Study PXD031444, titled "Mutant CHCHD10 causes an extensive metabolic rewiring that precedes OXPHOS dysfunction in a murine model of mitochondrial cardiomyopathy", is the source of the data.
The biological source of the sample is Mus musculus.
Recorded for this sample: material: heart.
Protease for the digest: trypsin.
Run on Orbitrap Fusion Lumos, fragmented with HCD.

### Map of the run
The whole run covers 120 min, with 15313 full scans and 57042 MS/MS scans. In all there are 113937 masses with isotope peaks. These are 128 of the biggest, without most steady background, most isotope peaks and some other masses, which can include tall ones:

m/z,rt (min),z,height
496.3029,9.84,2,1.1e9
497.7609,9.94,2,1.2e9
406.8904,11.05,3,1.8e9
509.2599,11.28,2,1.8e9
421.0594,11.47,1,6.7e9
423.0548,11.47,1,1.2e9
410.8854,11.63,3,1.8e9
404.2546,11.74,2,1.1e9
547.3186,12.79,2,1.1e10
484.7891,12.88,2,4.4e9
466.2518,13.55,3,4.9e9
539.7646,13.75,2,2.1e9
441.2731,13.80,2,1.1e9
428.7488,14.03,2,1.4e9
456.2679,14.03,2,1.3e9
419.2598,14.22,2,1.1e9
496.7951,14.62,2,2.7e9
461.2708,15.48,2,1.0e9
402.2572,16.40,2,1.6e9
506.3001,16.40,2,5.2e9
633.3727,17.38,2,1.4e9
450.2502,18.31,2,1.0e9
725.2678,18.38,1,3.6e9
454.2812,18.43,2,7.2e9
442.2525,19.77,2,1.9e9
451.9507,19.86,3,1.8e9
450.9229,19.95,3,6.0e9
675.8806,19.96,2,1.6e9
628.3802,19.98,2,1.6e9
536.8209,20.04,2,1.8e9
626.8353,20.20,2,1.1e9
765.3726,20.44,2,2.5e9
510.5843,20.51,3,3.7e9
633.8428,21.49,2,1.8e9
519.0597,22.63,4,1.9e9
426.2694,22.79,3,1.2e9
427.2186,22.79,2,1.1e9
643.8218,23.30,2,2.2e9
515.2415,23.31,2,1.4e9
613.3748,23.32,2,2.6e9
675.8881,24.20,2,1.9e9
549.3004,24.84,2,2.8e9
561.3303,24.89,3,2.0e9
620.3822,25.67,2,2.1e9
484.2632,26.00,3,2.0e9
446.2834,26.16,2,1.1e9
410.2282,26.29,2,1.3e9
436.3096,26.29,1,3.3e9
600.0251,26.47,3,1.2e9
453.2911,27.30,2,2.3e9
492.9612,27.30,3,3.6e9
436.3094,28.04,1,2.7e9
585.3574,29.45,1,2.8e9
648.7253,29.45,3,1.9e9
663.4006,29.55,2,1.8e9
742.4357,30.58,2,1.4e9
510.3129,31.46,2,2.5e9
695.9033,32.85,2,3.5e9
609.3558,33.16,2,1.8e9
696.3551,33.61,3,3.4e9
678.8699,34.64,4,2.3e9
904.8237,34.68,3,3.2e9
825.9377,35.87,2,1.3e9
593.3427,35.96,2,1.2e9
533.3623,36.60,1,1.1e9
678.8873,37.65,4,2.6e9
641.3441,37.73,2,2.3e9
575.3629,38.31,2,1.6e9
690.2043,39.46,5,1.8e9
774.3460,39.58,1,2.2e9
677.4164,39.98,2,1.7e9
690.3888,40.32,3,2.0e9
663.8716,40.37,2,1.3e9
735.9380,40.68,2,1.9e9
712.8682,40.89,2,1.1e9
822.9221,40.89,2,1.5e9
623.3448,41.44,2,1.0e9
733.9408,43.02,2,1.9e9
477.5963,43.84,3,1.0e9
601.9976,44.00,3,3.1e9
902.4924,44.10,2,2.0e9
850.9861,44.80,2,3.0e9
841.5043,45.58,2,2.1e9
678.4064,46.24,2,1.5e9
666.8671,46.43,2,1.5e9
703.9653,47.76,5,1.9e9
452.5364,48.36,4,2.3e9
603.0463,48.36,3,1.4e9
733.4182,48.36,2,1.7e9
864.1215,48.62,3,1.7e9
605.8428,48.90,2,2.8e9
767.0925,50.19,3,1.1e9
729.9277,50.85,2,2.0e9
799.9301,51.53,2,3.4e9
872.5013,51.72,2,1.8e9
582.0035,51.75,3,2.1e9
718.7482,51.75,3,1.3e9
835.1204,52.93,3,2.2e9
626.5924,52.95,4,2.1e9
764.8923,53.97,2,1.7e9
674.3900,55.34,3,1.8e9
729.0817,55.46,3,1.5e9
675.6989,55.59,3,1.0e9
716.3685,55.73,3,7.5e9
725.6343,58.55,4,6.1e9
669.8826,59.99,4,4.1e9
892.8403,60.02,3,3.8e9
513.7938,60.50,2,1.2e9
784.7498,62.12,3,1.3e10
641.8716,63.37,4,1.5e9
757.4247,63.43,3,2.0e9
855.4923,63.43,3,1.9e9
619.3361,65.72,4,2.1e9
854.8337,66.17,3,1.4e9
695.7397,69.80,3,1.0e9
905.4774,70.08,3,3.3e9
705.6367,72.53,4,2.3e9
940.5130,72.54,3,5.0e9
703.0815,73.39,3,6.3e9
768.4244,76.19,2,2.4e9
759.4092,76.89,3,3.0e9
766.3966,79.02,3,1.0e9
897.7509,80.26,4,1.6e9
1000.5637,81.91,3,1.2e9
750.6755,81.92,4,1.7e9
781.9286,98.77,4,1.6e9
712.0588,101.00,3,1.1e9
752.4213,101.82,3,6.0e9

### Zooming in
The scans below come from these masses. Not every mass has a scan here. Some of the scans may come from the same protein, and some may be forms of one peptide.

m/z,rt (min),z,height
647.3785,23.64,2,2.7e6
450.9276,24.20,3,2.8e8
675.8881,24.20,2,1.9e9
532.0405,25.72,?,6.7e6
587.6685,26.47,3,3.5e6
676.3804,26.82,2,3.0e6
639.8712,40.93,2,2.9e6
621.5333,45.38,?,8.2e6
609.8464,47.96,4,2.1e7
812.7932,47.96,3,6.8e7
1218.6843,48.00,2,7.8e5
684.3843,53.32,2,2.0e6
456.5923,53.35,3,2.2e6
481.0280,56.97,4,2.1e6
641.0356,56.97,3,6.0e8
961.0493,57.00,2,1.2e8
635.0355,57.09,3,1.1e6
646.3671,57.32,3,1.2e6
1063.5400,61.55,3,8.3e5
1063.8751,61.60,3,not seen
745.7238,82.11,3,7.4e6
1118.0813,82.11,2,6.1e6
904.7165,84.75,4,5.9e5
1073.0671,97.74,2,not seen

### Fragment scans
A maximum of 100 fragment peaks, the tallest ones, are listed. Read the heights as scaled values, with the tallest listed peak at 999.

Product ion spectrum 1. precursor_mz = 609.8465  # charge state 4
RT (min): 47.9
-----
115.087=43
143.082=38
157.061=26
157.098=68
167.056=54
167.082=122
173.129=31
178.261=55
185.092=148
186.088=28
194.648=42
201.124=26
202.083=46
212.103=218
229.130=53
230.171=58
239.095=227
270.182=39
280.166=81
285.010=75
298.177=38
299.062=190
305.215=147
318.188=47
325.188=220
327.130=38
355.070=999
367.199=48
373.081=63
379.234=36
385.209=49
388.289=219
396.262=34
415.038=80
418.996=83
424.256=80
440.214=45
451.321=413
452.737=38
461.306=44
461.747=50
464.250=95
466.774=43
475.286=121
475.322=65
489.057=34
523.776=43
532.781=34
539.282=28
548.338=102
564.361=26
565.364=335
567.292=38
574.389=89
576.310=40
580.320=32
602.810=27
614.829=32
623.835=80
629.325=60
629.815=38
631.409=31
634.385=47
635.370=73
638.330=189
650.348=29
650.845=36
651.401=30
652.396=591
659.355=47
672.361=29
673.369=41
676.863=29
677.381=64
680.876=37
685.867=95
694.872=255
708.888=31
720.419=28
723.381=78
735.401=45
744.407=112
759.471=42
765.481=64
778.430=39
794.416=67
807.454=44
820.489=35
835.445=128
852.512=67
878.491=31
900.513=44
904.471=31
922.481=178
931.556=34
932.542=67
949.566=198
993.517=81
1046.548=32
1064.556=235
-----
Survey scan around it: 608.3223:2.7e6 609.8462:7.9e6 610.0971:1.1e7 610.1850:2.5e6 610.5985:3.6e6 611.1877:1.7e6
First choice: AASGTK[TMTpro]EDPNLVPSISNK[TMTpro]
Confidence: firm, 99%
Also possible: none
From: Cytochrome c oxidase subunit 5B, mitochondrial (Cox5b, P19536)
Annotation: 115.09 a2 | 143.08 b2 | 157.10 int. PS-28 | 167.08 int. PS-18 | 173.13 int. SI-28 | 185.09 int. PS | 201.12 int. SI | 202.08 int. SN | 212.10 b3-18 | 280.17 int. PSI-18 | 298.18 int. PSI | 305.22 intact tag | 318.19 y3-17^2 | 325.19 int. PNL | 327.13 int. DPN | 385.21 int. PSIS | 424.26 int. PNLV | 440.21 int. DPNL | 451.32 y1 | 466.77 y6-17^2 | 475.29 y6^2 | 523.78 b8-18^2 | 532.78 b8^2 | 548.34 y2-17 | 565.36 y2 | 629.33 b10-18^2 | 629.82 b10-17^2 | 634.39 y3-18 | 635.37 y3-17 | 638.33 b10^2 | 652.40 y3 | 677.38 int. K[TMTpro]ED | 685.87 b11-18^2 | 694.87 b11^2 | 720.42 int. GTK[TMTpro]E | 735.40 b12-18^2 | 744.41 b12^2 | 765.48 y4 | 778.43 int. TK[TMTpro]ED | 820.49 b6 | 852.51 y5 | 931.56 y6-18 | 932.54 y6-17 | 949.57 y6 | 1046.55 b8-18 | 1064.56 b8

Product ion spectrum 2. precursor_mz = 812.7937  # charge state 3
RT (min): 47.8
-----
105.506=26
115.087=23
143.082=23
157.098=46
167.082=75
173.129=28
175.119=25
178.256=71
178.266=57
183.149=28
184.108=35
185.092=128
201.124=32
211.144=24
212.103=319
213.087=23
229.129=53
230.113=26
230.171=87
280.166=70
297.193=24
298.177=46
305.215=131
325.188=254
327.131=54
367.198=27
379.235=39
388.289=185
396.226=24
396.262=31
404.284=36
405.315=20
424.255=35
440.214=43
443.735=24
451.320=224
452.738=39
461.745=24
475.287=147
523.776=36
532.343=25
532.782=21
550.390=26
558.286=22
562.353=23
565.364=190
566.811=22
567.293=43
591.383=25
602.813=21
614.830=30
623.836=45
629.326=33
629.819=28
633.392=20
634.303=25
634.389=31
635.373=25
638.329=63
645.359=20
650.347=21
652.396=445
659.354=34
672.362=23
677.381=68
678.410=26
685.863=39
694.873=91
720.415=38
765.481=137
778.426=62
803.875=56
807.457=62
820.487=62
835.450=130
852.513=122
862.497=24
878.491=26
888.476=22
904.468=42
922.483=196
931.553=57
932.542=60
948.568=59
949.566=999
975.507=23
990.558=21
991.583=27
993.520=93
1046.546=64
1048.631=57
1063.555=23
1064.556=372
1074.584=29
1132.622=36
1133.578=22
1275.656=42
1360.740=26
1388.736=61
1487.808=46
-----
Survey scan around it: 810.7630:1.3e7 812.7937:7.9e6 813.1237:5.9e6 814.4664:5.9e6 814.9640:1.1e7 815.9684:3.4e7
The same neutral mass as scan 1, at another charge and at about the same time. The peaks in common include scan 1's b11^2, y1, y2, y3, y4, y5, y6 and y6^2.
First choice: AASGTK[TMTpro]EDPNLVPSISNK[TMTpro]
Confidence: firm, 99%
Also possible: none
From: Cytochrome c oxidase subunit 5B, mitochondrial (Cox5b, P19536)
Annotation: 115.09 a2 | 143.08 b2 | 157.10 int. PS-28 | 167.08 int. PS-18 | 173.13 int. SI-28 | 185.09 int. PS | 201.12 int. SI | 212.10 b3-18 | 213.09 int. DP | 230.11 b3 | 280.17 int. PSI-18 | 298.18 int. PSI | 305.22 intact tag | 325.19 int. PNL | 327.13 int. DPN | 424.26 int. PNLV | 440.21 int. DPNL | 451.32 y1 | 475.29 y6^2 | 523.78 b8-18^2 | 532.78 b8^2 | 562.35 int. K[TMTpro]E | 565.36 y2 | 591.38 int. GTK[TMTpro] | 629.33 b10-18^2 | 629.82 b10-17^2 | 634.39 y3-18 | 635.37 y3-17 | 638.33 b10^2 | 652.40 y3 | 677.38 int. K[TMTpro]ED | 678.41 int. SGTK[TMTpro] | 685.86 b11-18^2 | 694.87 b11^2 | 765.48 y4 | 778.43 int. TK[TMTpro]ED | 820.49 b6 | 852.51 y5 | 931.55 y6-18 | 932.54 y6-17 | 949.57 y6 | 993.52 b17^2 | 1046.55 b8-18 | 1048.63 y7 | 1064.56 b8 | 1275.66 b10 | 1360.74 a11 | 1388.74 b11 | 1487.81 b12

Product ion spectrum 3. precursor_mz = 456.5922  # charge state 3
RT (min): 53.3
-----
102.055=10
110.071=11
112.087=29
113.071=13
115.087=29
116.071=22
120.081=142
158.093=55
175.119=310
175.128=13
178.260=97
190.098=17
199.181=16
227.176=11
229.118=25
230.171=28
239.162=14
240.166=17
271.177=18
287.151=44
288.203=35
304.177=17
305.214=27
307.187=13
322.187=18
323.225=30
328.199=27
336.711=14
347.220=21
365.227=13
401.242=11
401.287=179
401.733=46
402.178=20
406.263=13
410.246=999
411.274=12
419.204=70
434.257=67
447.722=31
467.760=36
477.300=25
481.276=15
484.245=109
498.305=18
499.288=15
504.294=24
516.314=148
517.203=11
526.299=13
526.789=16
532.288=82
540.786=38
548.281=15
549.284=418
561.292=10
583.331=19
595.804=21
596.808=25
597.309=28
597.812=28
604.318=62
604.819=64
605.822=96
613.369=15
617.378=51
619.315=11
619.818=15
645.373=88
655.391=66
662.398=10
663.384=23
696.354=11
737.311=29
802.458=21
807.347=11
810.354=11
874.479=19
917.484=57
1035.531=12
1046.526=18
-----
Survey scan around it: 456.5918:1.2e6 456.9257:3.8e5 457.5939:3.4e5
First choice: [TMTpro]-EDFRDLIR
Confidence: firm, 99%
Also possible: none
From: NEDD8-activating enzyme E1 regulatory subunit (Nae1, Q8VBW6)
Annotation: 102.06 imm. E | 112.09 imm. R-17 | 120.08 imm. F | 158.09 y1-17 | 175.12 y1 | 199.18 int. LI-28 | 227.18 int. LI | 229.12 int. DL | 271.18 y2-17 | 288.20 y2 | 304.18 int. FR | 305.21 intact tag | 328.20 y5-17^2 | 336.71 y5^2 | 401.24 y6-18^2 | 401.29 y3 | 401.73 y6-17^2 | 406.26 a1 | 410.25 y6^2 | 419.20 int. DFR | 434.26 b1 | 467.76 y7^2 | 484.25 b5^2 | 498.31 y4-18 | 499.29 y4-17 | 516.31 y4 | 532.29 int. FRDL | 540.79 b6^2 | 549.28 b2 | 655.39 y5-17 | 696.35 b3 | 802.46 y6-17 | 917.48 y7-17

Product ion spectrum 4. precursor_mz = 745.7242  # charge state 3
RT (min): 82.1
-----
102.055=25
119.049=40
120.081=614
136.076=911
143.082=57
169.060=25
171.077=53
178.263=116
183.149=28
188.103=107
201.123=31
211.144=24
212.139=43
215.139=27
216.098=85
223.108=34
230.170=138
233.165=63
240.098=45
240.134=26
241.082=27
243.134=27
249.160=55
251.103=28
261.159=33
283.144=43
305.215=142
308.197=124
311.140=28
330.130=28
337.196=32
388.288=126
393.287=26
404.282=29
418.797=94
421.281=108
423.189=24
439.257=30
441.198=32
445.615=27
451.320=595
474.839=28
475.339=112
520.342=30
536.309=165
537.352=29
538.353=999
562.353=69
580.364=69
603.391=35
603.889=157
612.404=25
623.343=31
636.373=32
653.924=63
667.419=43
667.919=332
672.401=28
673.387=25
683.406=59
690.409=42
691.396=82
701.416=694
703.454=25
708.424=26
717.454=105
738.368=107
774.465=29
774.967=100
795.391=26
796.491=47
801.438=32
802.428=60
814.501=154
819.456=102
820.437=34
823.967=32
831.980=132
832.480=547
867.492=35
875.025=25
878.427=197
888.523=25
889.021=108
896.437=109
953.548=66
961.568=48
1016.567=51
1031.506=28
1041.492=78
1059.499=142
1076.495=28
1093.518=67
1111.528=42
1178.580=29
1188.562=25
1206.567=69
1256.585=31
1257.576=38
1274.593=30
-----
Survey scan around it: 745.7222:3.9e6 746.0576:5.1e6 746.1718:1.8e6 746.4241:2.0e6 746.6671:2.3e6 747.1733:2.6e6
First choice: NTPPILDSDGTYFLYSK[TMTpro]
Confidence: firm, 99%
Also possible: none
From: Ig gamma-3 chain C region (P03987)
Annotation: 120.08 imm. F | 136.08 imm. Y | 183.15 int. PI-28 | 188.10 a2 | 211.14 int. PI | 216.10 b2 | 223.11 int. YS-28 | 233.17 int. FL-28 | 251.10 int. YS | 261.16 int. FL | 283.14 int. YF-28 | 305.22 intact tag | 308.20 int. PPI | 311.14 int. YF | 421.28 int. PPIL | 439.26 int. PILD | 451.32 y1 | 520.34 y2-18 | 536.31 int. PPILD | 538.35 y2 | 623.34 int. PPILDS | 636.37 b6 | 683.41 y3-18 | 701.42 y3 | 796.49 y4-18 | 814.50 y4 | 961.57 y5 | 1093.52 b11-18 | 1111.53 b11 | 1256.59 b12-18 | 1257.58 b12-17 | 1274.59 b12

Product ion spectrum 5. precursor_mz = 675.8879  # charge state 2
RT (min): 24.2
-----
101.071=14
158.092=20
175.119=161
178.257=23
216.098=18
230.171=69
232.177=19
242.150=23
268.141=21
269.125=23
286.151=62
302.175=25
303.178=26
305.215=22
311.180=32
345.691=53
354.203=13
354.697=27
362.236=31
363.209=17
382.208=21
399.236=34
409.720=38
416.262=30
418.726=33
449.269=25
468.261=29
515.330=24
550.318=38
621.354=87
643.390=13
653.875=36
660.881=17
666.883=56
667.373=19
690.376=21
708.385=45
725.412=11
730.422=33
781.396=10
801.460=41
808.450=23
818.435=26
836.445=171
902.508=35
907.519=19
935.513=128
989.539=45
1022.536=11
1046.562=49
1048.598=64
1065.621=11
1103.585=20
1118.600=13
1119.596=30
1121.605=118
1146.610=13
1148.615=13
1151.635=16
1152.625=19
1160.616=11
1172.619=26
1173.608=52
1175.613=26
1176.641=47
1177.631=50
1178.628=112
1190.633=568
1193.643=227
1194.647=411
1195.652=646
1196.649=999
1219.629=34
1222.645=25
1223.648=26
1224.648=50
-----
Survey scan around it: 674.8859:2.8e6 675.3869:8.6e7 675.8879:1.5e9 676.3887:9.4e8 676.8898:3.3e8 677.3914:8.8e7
First choice: [TMTpro]-GSTASQVLQR
Confidence: firm, 99%
Also possible: none
From: Solute carrier family 25 member 3 (Slc25a3, Q8VEM8)
Annotation: 101.07 imm. Q | 158.09 y1-17 | 175.12 y1 | 286.15 y2-17 | 303.18 y2 | 305.22 intact tag | 362.24 b1 | 399.24 y3-17 | 416.26 y3 | 449.27 b2 | 515.33 y4 | 550.32 b3 | 621.35 b4 | 643.39 y5 | 666.88 prec-18^2 | 667.37 prec-17^2 | 690.38 b5-18 | 708.39 b5 | 730.42 y6 | 801.46 y7 | 808.45 a6 | 818.44 b6-18 | 836.45 b6 | 902.51 y8 | 907.52 a7 | 935.51 b7 | 989.54 y9 | 1048.60 b8

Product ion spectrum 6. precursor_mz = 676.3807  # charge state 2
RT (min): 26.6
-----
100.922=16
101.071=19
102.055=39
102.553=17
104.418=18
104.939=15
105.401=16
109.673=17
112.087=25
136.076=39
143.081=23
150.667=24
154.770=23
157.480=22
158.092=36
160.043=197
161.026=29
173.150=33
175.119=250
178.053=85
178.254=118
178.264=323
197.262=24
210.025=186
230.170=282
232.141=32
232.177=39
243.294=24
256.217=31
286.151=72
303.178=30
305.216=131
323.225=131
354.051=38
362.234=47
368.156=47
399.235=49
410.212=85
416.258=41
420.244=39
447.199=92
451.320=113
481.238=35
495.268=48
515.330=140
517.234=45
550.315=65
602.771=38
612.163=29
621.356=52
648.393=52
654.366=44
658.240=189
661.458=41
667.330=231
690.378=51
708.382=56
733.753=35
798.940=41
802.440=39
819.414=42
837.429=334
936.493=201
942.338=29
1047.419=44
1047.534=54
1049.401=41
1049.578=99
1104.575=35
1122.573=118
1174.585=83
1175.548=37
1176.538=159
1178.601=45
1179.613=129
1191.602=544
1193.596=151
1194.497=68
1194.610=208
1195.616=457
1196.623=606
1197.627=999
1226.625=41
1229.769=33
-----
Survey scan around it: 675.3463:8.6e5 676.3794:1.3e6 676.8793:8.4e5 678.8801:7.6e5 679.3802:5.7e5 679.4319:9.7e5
Compared with scan 5, this peptide measures about 0.99 Da heavier. Recurring here: that scan's b1, b3, b4, b5, y1, y2, y3 and y4. Moved by the same mass: that scan's b6 to 837.43, b7 to 936.49, b8 to 1049.58, y7 to 802.44.
First choice: [TMTpro]-GSTASQ[Deamidated]VLQR
Confidence: firm, 99%
Also possible: none
From: Solute carrier family 25 member 3 (Slc25a3, Q8VEM8)
Annotation: 101.07 imm. Q | 112.09 imm. R-17 | 158.09 y1-17 | 175.12 y1 | 286.15 y2-17 | 303.18 y2 | 305.22 intact tag | 362.23 b1 | 399.24 y3-17 | 416.26 y3 | 515.33 y4 | 550.32 b3 | 621.36 b4 | 690.38 b5-18 | 708.38 b5 | 802.44 y7 | 819.41 b6-18 | 837.43 b6 | 936.49 b7 | 1049.58 b8

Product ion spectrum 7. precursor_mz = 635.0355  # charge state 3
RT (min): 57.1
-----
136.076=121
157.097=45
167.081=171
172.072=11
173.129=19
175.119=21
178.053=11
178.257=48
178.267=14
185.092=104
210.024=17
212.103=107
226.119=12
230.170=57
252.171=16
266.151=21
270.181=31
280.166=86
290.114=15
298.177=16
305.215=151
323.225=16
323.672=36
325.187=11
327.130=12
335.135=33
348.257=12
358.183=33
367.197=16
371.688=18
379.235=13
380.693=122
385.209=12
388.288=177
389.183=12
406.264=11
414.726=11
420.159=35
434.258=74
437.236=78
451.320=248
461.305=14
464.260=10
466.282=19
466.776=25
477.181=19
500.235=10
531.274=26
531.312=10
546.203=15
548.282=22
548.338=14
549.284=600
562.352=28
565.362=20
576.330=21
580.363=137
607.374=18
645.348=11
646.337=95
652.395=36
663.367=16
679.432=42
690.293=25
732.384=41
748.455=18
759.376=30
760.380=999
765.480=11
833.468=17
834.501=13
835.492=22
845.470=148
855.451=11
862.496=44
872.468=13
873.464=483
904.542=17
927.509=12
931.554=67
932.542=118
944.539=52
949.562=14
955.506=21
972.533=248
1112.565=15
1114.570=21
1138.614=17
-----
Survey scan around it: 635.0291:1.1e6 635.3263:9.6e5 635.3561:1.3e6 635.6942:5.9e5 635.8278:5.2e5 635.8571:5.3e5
Compared with scan 1, this peptide measures about 533.27 Da lighter. Shared peaks include scan 1's y1, y2, y3 and y4.
First choice: [TMTpro]-EDPNLVPS[Dehydrated]ISNK[TMTpro]
Confidence: good, 90%
Also possible: none
From: Cytochrome c oxidase subunit 5B, mitochondrial (Cox5b, P19536)
Annotation: 167.08 int. PS[Dehydrated] | 212.10 int. PN | 266.15 int. VPS[Dehydrated] | 280.17 int. PS[Dehydrated]I | 305.22 intact tag | 325.19 int. PNL | 327.13 int. DPN | 367.20 int. PS[Dehydrated]IS | 379.24 int. LVPS[Dehydrated] | 406.26 a1 | 434.26 b1 | 451.32 y1 | 466.28 y6^2 | 531.27 b2-18 | 548.34 y2-17 | 549.28 b2 | 565.36 y2 | 646.34 b3 | 652.40 y3 | 732.38 a4 | 748.46 y4-17 | 760.38 b4 | 765.48 y4 | 834.50 y5 | 845.47 a5 | 855.45 b5-18 | 873.46 b5 | 931.55 y6 | 944.54 a6 | 955.51 b6-17 | 972.53 b6 | 1138.61 b8

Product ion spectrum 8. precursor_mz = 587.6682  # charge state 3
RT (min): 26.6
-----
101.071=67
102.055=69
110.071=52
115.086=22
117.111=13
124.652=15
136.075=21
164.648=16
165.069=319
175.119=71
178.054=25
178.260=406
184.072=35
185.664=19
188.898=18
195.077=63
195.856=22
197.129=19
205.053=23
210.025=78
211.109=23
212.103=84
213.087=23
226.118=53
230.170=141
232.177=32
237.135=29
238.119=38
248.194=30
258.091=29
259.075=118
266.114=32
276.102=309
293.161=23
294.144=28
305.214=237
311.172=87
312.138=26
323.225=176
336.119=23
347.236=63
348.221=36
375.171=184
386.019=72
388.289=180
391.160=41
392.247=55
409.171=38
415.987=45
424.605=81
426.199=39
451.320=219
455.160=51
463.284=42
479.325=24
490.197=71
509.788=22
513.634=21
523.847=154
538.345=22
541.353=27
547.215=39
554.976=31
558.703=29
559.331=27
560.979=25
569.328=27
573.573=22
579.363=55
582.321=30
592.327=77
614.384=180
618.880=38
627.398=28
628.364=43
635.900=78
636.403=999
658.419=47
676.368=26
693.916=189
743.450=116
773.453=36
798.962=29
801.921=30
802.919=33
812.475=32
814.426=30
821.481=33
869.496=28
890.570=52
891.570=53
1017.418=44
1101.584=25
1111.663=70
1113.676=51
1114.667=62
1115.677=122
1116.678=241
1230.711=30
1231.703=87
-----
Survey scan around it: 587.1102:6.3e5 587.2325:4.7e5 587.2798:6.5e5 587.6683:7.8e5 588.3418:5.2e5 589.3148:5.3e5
First choice: M[Oxidation]QVDPQK[TMTpro]YK[TMTpro]
Confidence: firm, 99%
Also possible: none
From: Solute carrier family 25 member 3 (Slc25a3, Q8VEM8)
Annotation: 101.07 imm. Q | 136.08 imm. Y | 212.10 b2-64 | 258.09 b2-18 | 259.08 b2-17 | 276.10 b2 | 305.21 intact tag | 311.17 b3-64 | 375.17 b3 | 426.20 b4-64 | 451.32 y1 | 490.20 b4 | 523.85 y3^2 | 579.36 y4-17^2 | 614.38 y2 | 636.40 y5^2 | 658.42 int. PQK[TMTpro] | 693.92 y6^2 | 743.45 y7^2 | 773.45 int. DPQK[TMTpro] | 798.96 y8-17^2 | 821.48 int. PQK[TMTpro]Y

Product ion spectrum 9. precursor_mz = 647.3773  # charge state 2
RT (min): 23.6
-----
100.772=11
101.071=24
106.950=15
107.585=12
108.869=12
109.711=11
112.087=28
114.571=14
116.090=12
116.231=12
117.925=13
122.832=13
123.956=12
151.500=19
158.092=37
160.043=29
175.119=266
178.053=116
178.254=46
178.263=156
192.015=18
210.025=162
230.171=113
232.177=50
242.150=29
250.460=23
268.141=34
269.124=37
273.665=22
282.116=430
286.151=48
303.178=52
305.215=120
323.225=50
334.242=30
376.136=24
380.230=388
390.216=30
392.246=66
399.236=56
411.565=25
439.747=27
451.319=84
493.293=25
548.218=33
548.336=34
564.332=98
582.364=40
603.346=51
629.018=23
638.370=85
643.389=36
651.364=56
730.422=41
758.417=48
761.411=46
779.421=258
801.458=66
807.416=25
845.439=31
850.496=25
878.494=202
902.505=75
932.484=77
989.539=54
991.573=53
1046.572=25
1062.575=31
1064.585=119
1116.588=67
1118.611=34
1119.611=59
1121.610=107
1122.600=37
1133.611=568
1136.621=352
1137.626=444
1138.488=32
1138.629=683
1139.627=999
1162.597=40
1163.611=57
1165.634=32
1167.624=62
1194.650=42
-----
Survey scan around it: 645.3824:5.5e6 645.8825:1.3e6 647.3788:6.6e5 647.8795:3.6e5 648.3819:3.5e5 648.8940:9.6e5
Against scan 5, the neutral mass is about 57.02 Da lighter. Recurring here: that scan's y1, y2, y5, y6, y7 and y8. Moved by the same mass: that scan's b2 to 392.25 (b1 here), b3 to 493.29 (b2 here), b4 to 564.33 (b3 here), b5 to 651.36 (b4 here), b6 to 779.42 (b5 here).
First choice: [TMTpro]-STASQVLQR
Confidence: firm, 99%
Also possible: none
From: Solute carrier family 25 member 3 (Slc25a3, Q8VEM8)
Annotation: 101.07 imm. Q | 112.09 imm. R-17 | 158.09 y1-17 | 175.12 y1 | 286.15 y2-17 | 303.18 y2 | 305.22 intact tag | 392.25 b1 | 399.24 y3-17 | 493.29 b2 | 564.33 b3 | 638.37 prec-18^2 | 643.39 y5 | 651.36 b4 | 730.42 y6 | 761.41 b5-18 | 779.42 b5 | 801.46 y7 | 850.50 a6 | 878.49 b6 | 902.51 y8 | 991.57 b7

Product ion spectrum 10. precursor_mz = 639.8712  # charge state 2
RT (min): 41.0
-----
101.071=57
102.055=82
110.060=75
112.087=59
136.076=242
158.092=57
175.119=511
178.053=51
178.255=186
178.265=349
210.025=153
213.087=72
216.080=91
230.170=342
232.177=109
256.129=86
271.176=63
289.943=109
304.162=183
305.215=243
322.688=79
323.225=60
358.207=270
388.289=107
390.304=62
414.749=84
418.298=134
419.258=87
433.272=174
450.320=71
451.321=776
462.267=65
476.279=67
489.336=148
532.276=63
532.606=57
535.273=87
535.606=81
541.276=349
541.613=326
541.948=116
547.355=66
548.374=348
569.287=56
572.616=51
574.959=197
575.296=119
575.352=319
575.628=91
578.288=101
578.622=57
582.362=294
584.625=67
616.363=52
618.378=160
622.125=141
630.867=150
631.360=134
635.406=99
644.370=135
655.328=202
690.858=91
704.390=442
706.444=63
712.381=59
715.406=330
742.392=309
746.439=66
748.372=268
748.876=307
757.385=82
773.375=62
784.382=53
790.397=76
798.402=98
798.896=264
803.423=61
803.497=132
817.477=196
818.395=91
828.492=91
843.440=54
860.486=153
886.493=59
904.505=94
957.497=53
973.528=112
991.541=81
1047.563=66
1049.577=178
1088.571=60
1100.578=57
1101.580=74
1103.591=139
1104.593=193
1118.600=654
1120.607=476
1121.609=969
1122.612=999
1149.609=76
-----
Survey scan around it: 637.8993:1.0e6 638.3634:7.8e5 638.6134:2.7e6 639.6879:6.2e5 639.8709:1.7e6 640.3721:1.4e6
First choice: [TMTpro]-NGVELSSLR
Confidence: firm, 99%
Also possible: none
From: GRIP1-associated protein 1 (Gripap1, Q8VD04)
Annotation: 102.06 imm. E | 112.09 imm. R-17 | 158.09 y1-17 | 175.12 y1 | 271.18 y2-17 | 305.22 intact tag | 358.21 y3-17 | 419.26 b1 | 462.27 y4 | 476.28 b2 | 547.36 a3 | 575.35 b3 | 630.87 prec-18^2 | 631.36 prec-17^2 | 704.39 b4 | 817.48 b5 | 860.49 y8 | 886.49 b6-18 | 904.51 b6 | 973.53 b7-18 | 991.54 b7

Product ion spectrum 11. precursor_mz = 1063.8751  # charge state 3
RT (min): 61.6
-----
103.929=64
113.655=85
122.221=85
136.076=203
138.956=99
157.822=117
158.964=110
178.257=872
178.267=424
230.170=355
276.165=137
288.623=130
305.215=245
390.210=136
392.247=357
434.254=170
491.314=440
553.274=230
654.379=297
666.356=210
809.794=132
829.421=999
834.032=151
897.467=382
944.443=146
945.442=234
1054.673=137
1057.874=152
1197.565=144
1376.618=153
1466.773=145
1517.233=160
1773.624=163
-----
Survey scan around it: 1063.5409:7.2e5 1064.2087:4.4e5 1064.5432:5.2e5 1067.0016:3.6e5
First choice: [TMTpro]-SVYQDNESEAGK[TMTpro]NTIDYIYNTR picked at isotope +1
Confidence: good, 90%
Also possible: none
From: Adhesion G protein-coupled receptor L2 (Adgrl2, Q8JZZ7)
Annotation: 136.08 imm. Y | 276.17 y2 | 305.22 intact tag | 390.21 y3 | 392.25 b1 | 491.31 b2 | 553.27 y4 | 654.38 b3 | 666.36 y5 | 829.42 y6 | 897.47 b5 | 944.44 y7 | 945.44 y7 13C | 1057.87 prec-17^3

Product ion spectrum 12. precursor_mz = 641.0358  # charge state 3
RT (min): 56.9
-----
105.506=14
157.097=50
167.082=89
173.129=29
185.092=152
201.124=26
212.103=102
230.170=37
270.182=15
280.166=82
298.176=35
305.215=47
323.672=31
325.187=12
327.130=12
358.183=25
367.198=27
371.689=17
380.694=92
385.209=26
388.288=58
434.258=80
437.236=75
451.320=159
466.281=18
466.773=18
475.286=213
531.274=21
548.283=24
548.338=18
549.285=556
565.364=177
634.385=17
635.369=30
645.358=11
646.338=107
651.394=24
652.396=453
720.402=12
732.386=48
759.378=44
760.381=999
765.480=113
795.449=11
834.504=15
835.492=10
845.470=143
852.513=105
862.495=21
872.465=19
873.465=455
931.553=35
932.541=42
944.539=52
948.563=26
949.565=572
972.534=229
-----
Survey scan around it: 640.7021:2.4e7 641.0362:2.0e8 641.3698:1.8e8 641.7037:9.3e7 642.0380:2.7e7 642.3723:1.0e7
Against scan 7, the neutral mass is about 18.00 Da heavier. Shared peaks include scan 7's b3, b4, b5, b6, y1, y2, y3 and y4. Shifted by that mass, divided by the ion's charge: that scan's y5 to 852.51, y6 to 949.57, y6^2 to 475.29.
First choice: [TMTpro]-EDPNLVPSISNK[TMTpro]
Confidence: firm, 99%
Also possible: none
From: Cytochrome c oxidase subunit 5B, mitochondrial (Cox5b, P19536)
Annotation: 157.10 int. PS-28 | 167.08 int. PS-18 | 173.13 int. SI-28 | 185.09 int. PS | 201.12 int. SI | 212.10 int. PN | 280.17 int. PSI-18 | 298.18 int. PSI | 305.22 intact tag | 325.19 int. PNL | 327.13 int. DPN | 385.21 int. PSIS | 434.26 b1 | 451.32 y1 | 466.28 y6-18^2 | 466.77 y6-17^2 | 475.29 y6^2 | 531.27 b2-18 | 548.34 y2-17 | 549.29 b2 | 565.36 y2 | 634.39 y3-18 | 646.34 b3 | 652.40 y3 | 732.39 a4 | 760.38 b4 | 765.48 y4 | 834.50 y5-18 | 835.49 y5-17 | 845.47 a5 | 852.51 y5 | 873.47 b5 | 931.55 y6-18 | 932.54 y6-17 | 944.54 a6 | 949.57 y6 | 972.53 b6

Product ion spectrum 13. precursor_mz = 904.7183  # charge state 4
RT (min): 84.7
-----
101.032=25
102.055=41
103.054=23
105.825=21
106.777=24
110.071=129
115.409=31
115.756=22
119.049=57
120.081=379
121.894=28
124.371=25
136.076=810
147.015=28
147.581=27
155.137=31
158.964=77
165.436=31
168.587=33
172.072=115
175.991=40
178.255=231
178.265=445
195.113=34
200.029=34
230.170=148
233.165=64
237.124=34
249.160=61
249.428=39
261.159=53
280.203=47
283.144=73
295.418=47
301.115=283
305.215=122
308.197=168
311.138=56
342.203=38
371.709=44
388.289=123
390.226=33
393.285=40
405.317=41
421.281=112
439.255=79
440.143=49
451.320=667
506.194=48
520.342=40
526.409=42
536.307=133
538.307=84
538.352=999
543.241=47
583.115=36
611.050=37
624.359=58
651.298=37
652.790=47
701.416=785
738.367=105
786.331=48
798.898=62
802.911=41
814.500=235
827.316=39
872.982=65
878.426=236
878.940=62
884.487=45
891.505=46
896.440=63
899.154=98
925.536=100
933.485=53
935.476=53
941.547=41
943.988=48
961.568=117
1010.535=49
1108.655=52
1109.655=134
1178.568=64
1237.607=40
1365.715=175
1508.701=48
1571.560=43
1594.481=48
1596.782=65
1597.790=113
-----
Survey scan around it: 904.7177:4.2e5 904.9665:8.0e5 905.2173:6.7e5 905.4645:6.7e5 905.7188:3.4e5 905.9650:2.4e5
Compared with scan 4, this peptide measures about 1380.69 Da heavier. The peaks in common include scan 4's y1, y2, y3, y4 and y5. Shifted by that mass: scan 4's b2 to 1596.78 (b11 here).
First choice: NGELEQDYK[TMTpro]NTPPILDSDGTYFLYSK[TMTpro]
Confidence: good, 90%
Also possible: none
From: Ig gamma-3 chain C region (P03987)
Annotation: 102.06 imm. E | 120.08 imm. F | 136.08 imm. Y | 172.07 b2 | 195.11 int. PP | 233.17 int. FL-28 | 261.16 int. FL | 283.14 int. YF-28 | 301.12 b3 | 305.22 intact tag | 308.20 int. PPI | 311.14 int. YF | 342.20 y3-18^2 | 421.28 int. PPIL | 439.26 int. PILD | 451.32 y1 | 520.34 y2-18 | 536.31 int. PPILD | 538.35 y2 | 543.24 b5 | 701.42 y3 | 786.33 b7 | 798.90 b11^2 | 814.50 y4 | 961.57 y5 | 1010.54 y15^2 | 1237.61 b20-18^2 | 1596.78 b11 | 1597.79 b11 13C

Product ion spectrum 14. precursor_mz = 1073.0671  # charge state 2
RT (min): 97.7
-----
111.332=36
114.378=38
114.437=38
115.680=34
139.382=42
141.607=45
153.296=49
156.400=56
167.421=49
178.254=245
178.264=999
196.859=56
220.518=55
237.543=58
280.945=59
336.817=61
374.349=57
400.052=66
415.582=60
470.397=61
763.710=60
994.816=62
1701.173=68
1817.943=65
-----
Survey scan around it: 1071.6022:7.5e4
First choice: no reliable match

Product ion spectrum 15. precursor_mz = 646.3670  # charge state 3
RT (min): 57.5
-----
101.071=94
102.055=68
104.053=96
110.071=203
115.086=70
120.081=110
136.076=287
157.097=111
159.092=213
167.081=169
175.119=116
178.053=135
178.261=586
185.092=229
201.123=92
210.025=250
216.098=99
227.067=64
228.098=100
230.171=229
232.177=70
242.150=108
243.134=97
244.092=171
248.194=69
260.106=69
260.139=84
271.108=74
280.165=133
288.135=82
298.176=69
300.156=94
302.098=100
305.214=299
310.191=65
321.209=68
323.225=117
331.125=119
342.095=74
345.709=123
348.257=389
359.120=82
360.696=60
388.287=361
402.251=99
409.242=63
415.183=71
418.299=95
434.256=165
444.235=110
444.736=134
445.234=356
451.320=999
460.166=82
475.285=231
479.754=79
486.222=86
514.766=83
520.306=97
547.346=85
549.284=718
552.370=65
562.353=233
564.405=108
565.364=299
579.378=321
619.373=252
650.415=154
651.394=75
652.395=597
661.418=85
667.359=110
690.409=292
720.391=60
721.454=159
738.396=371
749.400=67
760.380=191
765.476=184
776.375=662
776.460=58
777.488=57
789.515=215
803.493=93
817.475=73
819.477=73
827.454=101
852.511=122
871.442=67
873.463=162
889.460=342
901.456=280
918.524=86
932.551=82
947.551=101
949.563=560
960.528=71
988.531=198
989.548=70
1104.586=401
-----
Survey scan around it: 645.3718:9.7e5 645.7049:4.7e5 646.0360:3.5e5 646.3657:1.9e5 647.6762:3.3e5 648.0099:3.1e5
Relative to scan 12, the neutral mass is about 15.99 Da heavier. The peaks in common include scan 12's b2, y1, y2, y3, y4, y5, y6 and y6^2. Shifted by that mass: that scan's b4 to 776.38, b5 to 889.46, b6 to 988.53.
First choice: [TMTpro]-EDP[Oxidation]NLVPSISNK[TMTpro]
Confidence: fair, 70%
Also possible: none of these [speculative, 30%]
From: Cytochrome c oxidase subunit 5B, mitochondrial (Cox5b, P19536), if the peptide is right
Annotation: 102.06 imm. E | 280.17 int. PSI-18 | 298.18 int. PSI | 305.21 intact tag | 434.26 b1 | 451.32 y1 | 475.29 y6^2 | 549.28 b2 | 565.36 y2 | 652.40 y3 | 765.48 y4 | 776.38 b4 | 852.51 y5 | 871.44 b5-18 | 889.46 b5 | 949.56 y6 | 960.53 a6 | 988.53 b6

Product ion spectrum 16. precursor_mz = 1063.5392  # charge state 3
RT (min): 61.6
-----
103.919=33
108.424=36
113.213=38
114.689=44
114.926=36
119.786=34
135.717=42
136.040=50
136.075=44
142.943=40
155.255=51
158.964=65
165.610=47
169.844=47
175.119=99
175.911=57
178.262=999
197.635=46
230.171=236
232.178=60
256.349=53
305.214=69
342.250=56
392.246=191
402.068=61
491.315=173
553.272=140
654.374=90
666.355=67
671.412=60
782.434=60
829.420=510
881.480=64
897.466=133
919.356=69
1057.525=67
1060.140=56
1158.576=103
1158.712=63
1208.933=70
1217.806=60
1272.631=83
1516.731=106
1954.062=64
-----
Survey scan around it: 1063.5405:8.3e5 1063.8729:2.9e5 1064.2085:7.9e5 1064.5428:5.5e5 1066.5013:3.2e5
First choice: [TMTpro]-SVYQDNESEAGK[TMTpro]NTIDYIYNTR
Confidence: firm, 99%
Also possible: none
From: Adhesion G protein-coupled receptor L2 (Adgrl2, Q8JZZ7)
Annotation: 136.08 imm. Y | 175.12 y1 | 305.21 intact tag | 392.25 b1 | 491.32 b2 | 553.27 y4 | 654.37 b3 | 666.36 y5 | 782.43 b4 | 829.42 y6 | 881.48 y12^2 | 897.47 b5 | 1057.53 y8 | 1158.58 y9 | 1272.63 y10

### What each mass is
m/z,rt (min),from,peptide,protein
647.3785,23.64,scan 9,[TMTpro]-STASQVLQR,Slc25a3
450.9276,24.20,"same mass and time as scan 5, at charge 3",[TMTpro]-GSTASQVLQR,Slc25a3
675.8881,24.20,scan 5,[TMTpro]-GSTASQVLQR,Slc25a3
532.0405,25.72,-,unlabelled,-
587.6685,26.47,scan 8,M[Oxidation]QVDPQK[TMTpro]YK[TMTpro],Slc25a3
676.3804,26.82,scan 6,[TMTpro]-GSTASQ[Deamidated]VLQR,Slc25a3
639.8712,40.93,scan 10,[TMTpro]-NGVELSSLR,Gripap1
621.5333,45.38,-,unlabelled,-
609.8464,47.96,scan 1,AASGTK[TMTpro]EDPNLVPSISNK[TMTpro],Cox5b
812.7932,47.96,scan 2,AASGTK[TMTpro]EDPNLVPSISNK[TMTpro],Cox5b
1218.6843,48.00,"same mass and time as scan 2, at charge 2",AASGTK[TMTpro]EDPNLVPSISNK[TMTpro],Cox5b
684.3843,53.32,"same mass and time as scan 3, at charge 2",[TMTpro]-EDFRDLIR,Nae1
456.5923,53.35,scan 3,[TMTpro]-EDFRDLIR,Nae1
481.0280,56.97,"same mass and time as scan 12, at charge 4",[TMTpro]-EDPNLVPSISNK[TMTpro],Cox5b
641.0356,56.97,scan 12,[TMTpro]-EDPNLVPSISNK[TMTpro],Cox5b
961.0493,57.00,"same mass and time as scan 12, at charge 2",[TMTpro]-EDPNLVPSISNK[TMTpro],Cox5b
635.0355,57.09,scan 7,[TMTpro]-EDPNLVPS[Dehydrated]ISNK[TMTpro],Cox5b
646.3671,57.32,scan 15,[TMTpro]-EDP[Oxidation]NLVPSISNK[TMTpro] (uncertain),"Cox5b, if the peptide is right"
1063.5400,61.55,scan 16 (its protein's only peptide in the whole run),[TMTpro]-SVYQDNESEAGK[TMTpro]NTIDYIYNTR,Adgrl2 (rests on one peptide)
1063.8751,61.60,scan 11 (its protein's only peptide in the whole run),[TMTpro]-SVYQDNESEAGK[TMTpro]NTIDYIYNTR picked at isotope +1,Adgrl2 (rests on one peptide)
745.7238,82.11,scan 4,NTPPILDSDGTYFLYSK[TMTpro],Ig gamma-3 chain C region (P03987)
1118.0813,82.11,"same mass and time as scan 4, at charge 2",NTPPILDSDGTYFLYSK[TMTpro],Ig gamma-3 chain C region (P03987)
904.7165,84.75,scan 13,NGELEQDYK[TMTpro]NTPPILDSDGTYFLYSK[TMTpro],Ig gamma-3 chain C region (P03987)
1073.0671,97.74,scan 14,unlabelled,-

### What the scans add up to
- Scans 1, 2, 7 and 12: 2 peptides of Cytochrome c oxidase subunit 5B, mitochondrial (Cox5b, P19536). These scans cover residues 68-85 of its 128 residues. Scan 15 may belong here too.
- Scans 4 and 13: 2 peptides of Ig gamma-3 chain C region (P03987). These scans cover residues 266-291 of its 398 residues.
- Scans 5, 6, 8 and 9: 3 peptides of Solute carrier family 25 member 3 (Slc25a3, Q8VEM8). These scans cover residues 88-96 and 291-300 of its 357 residues.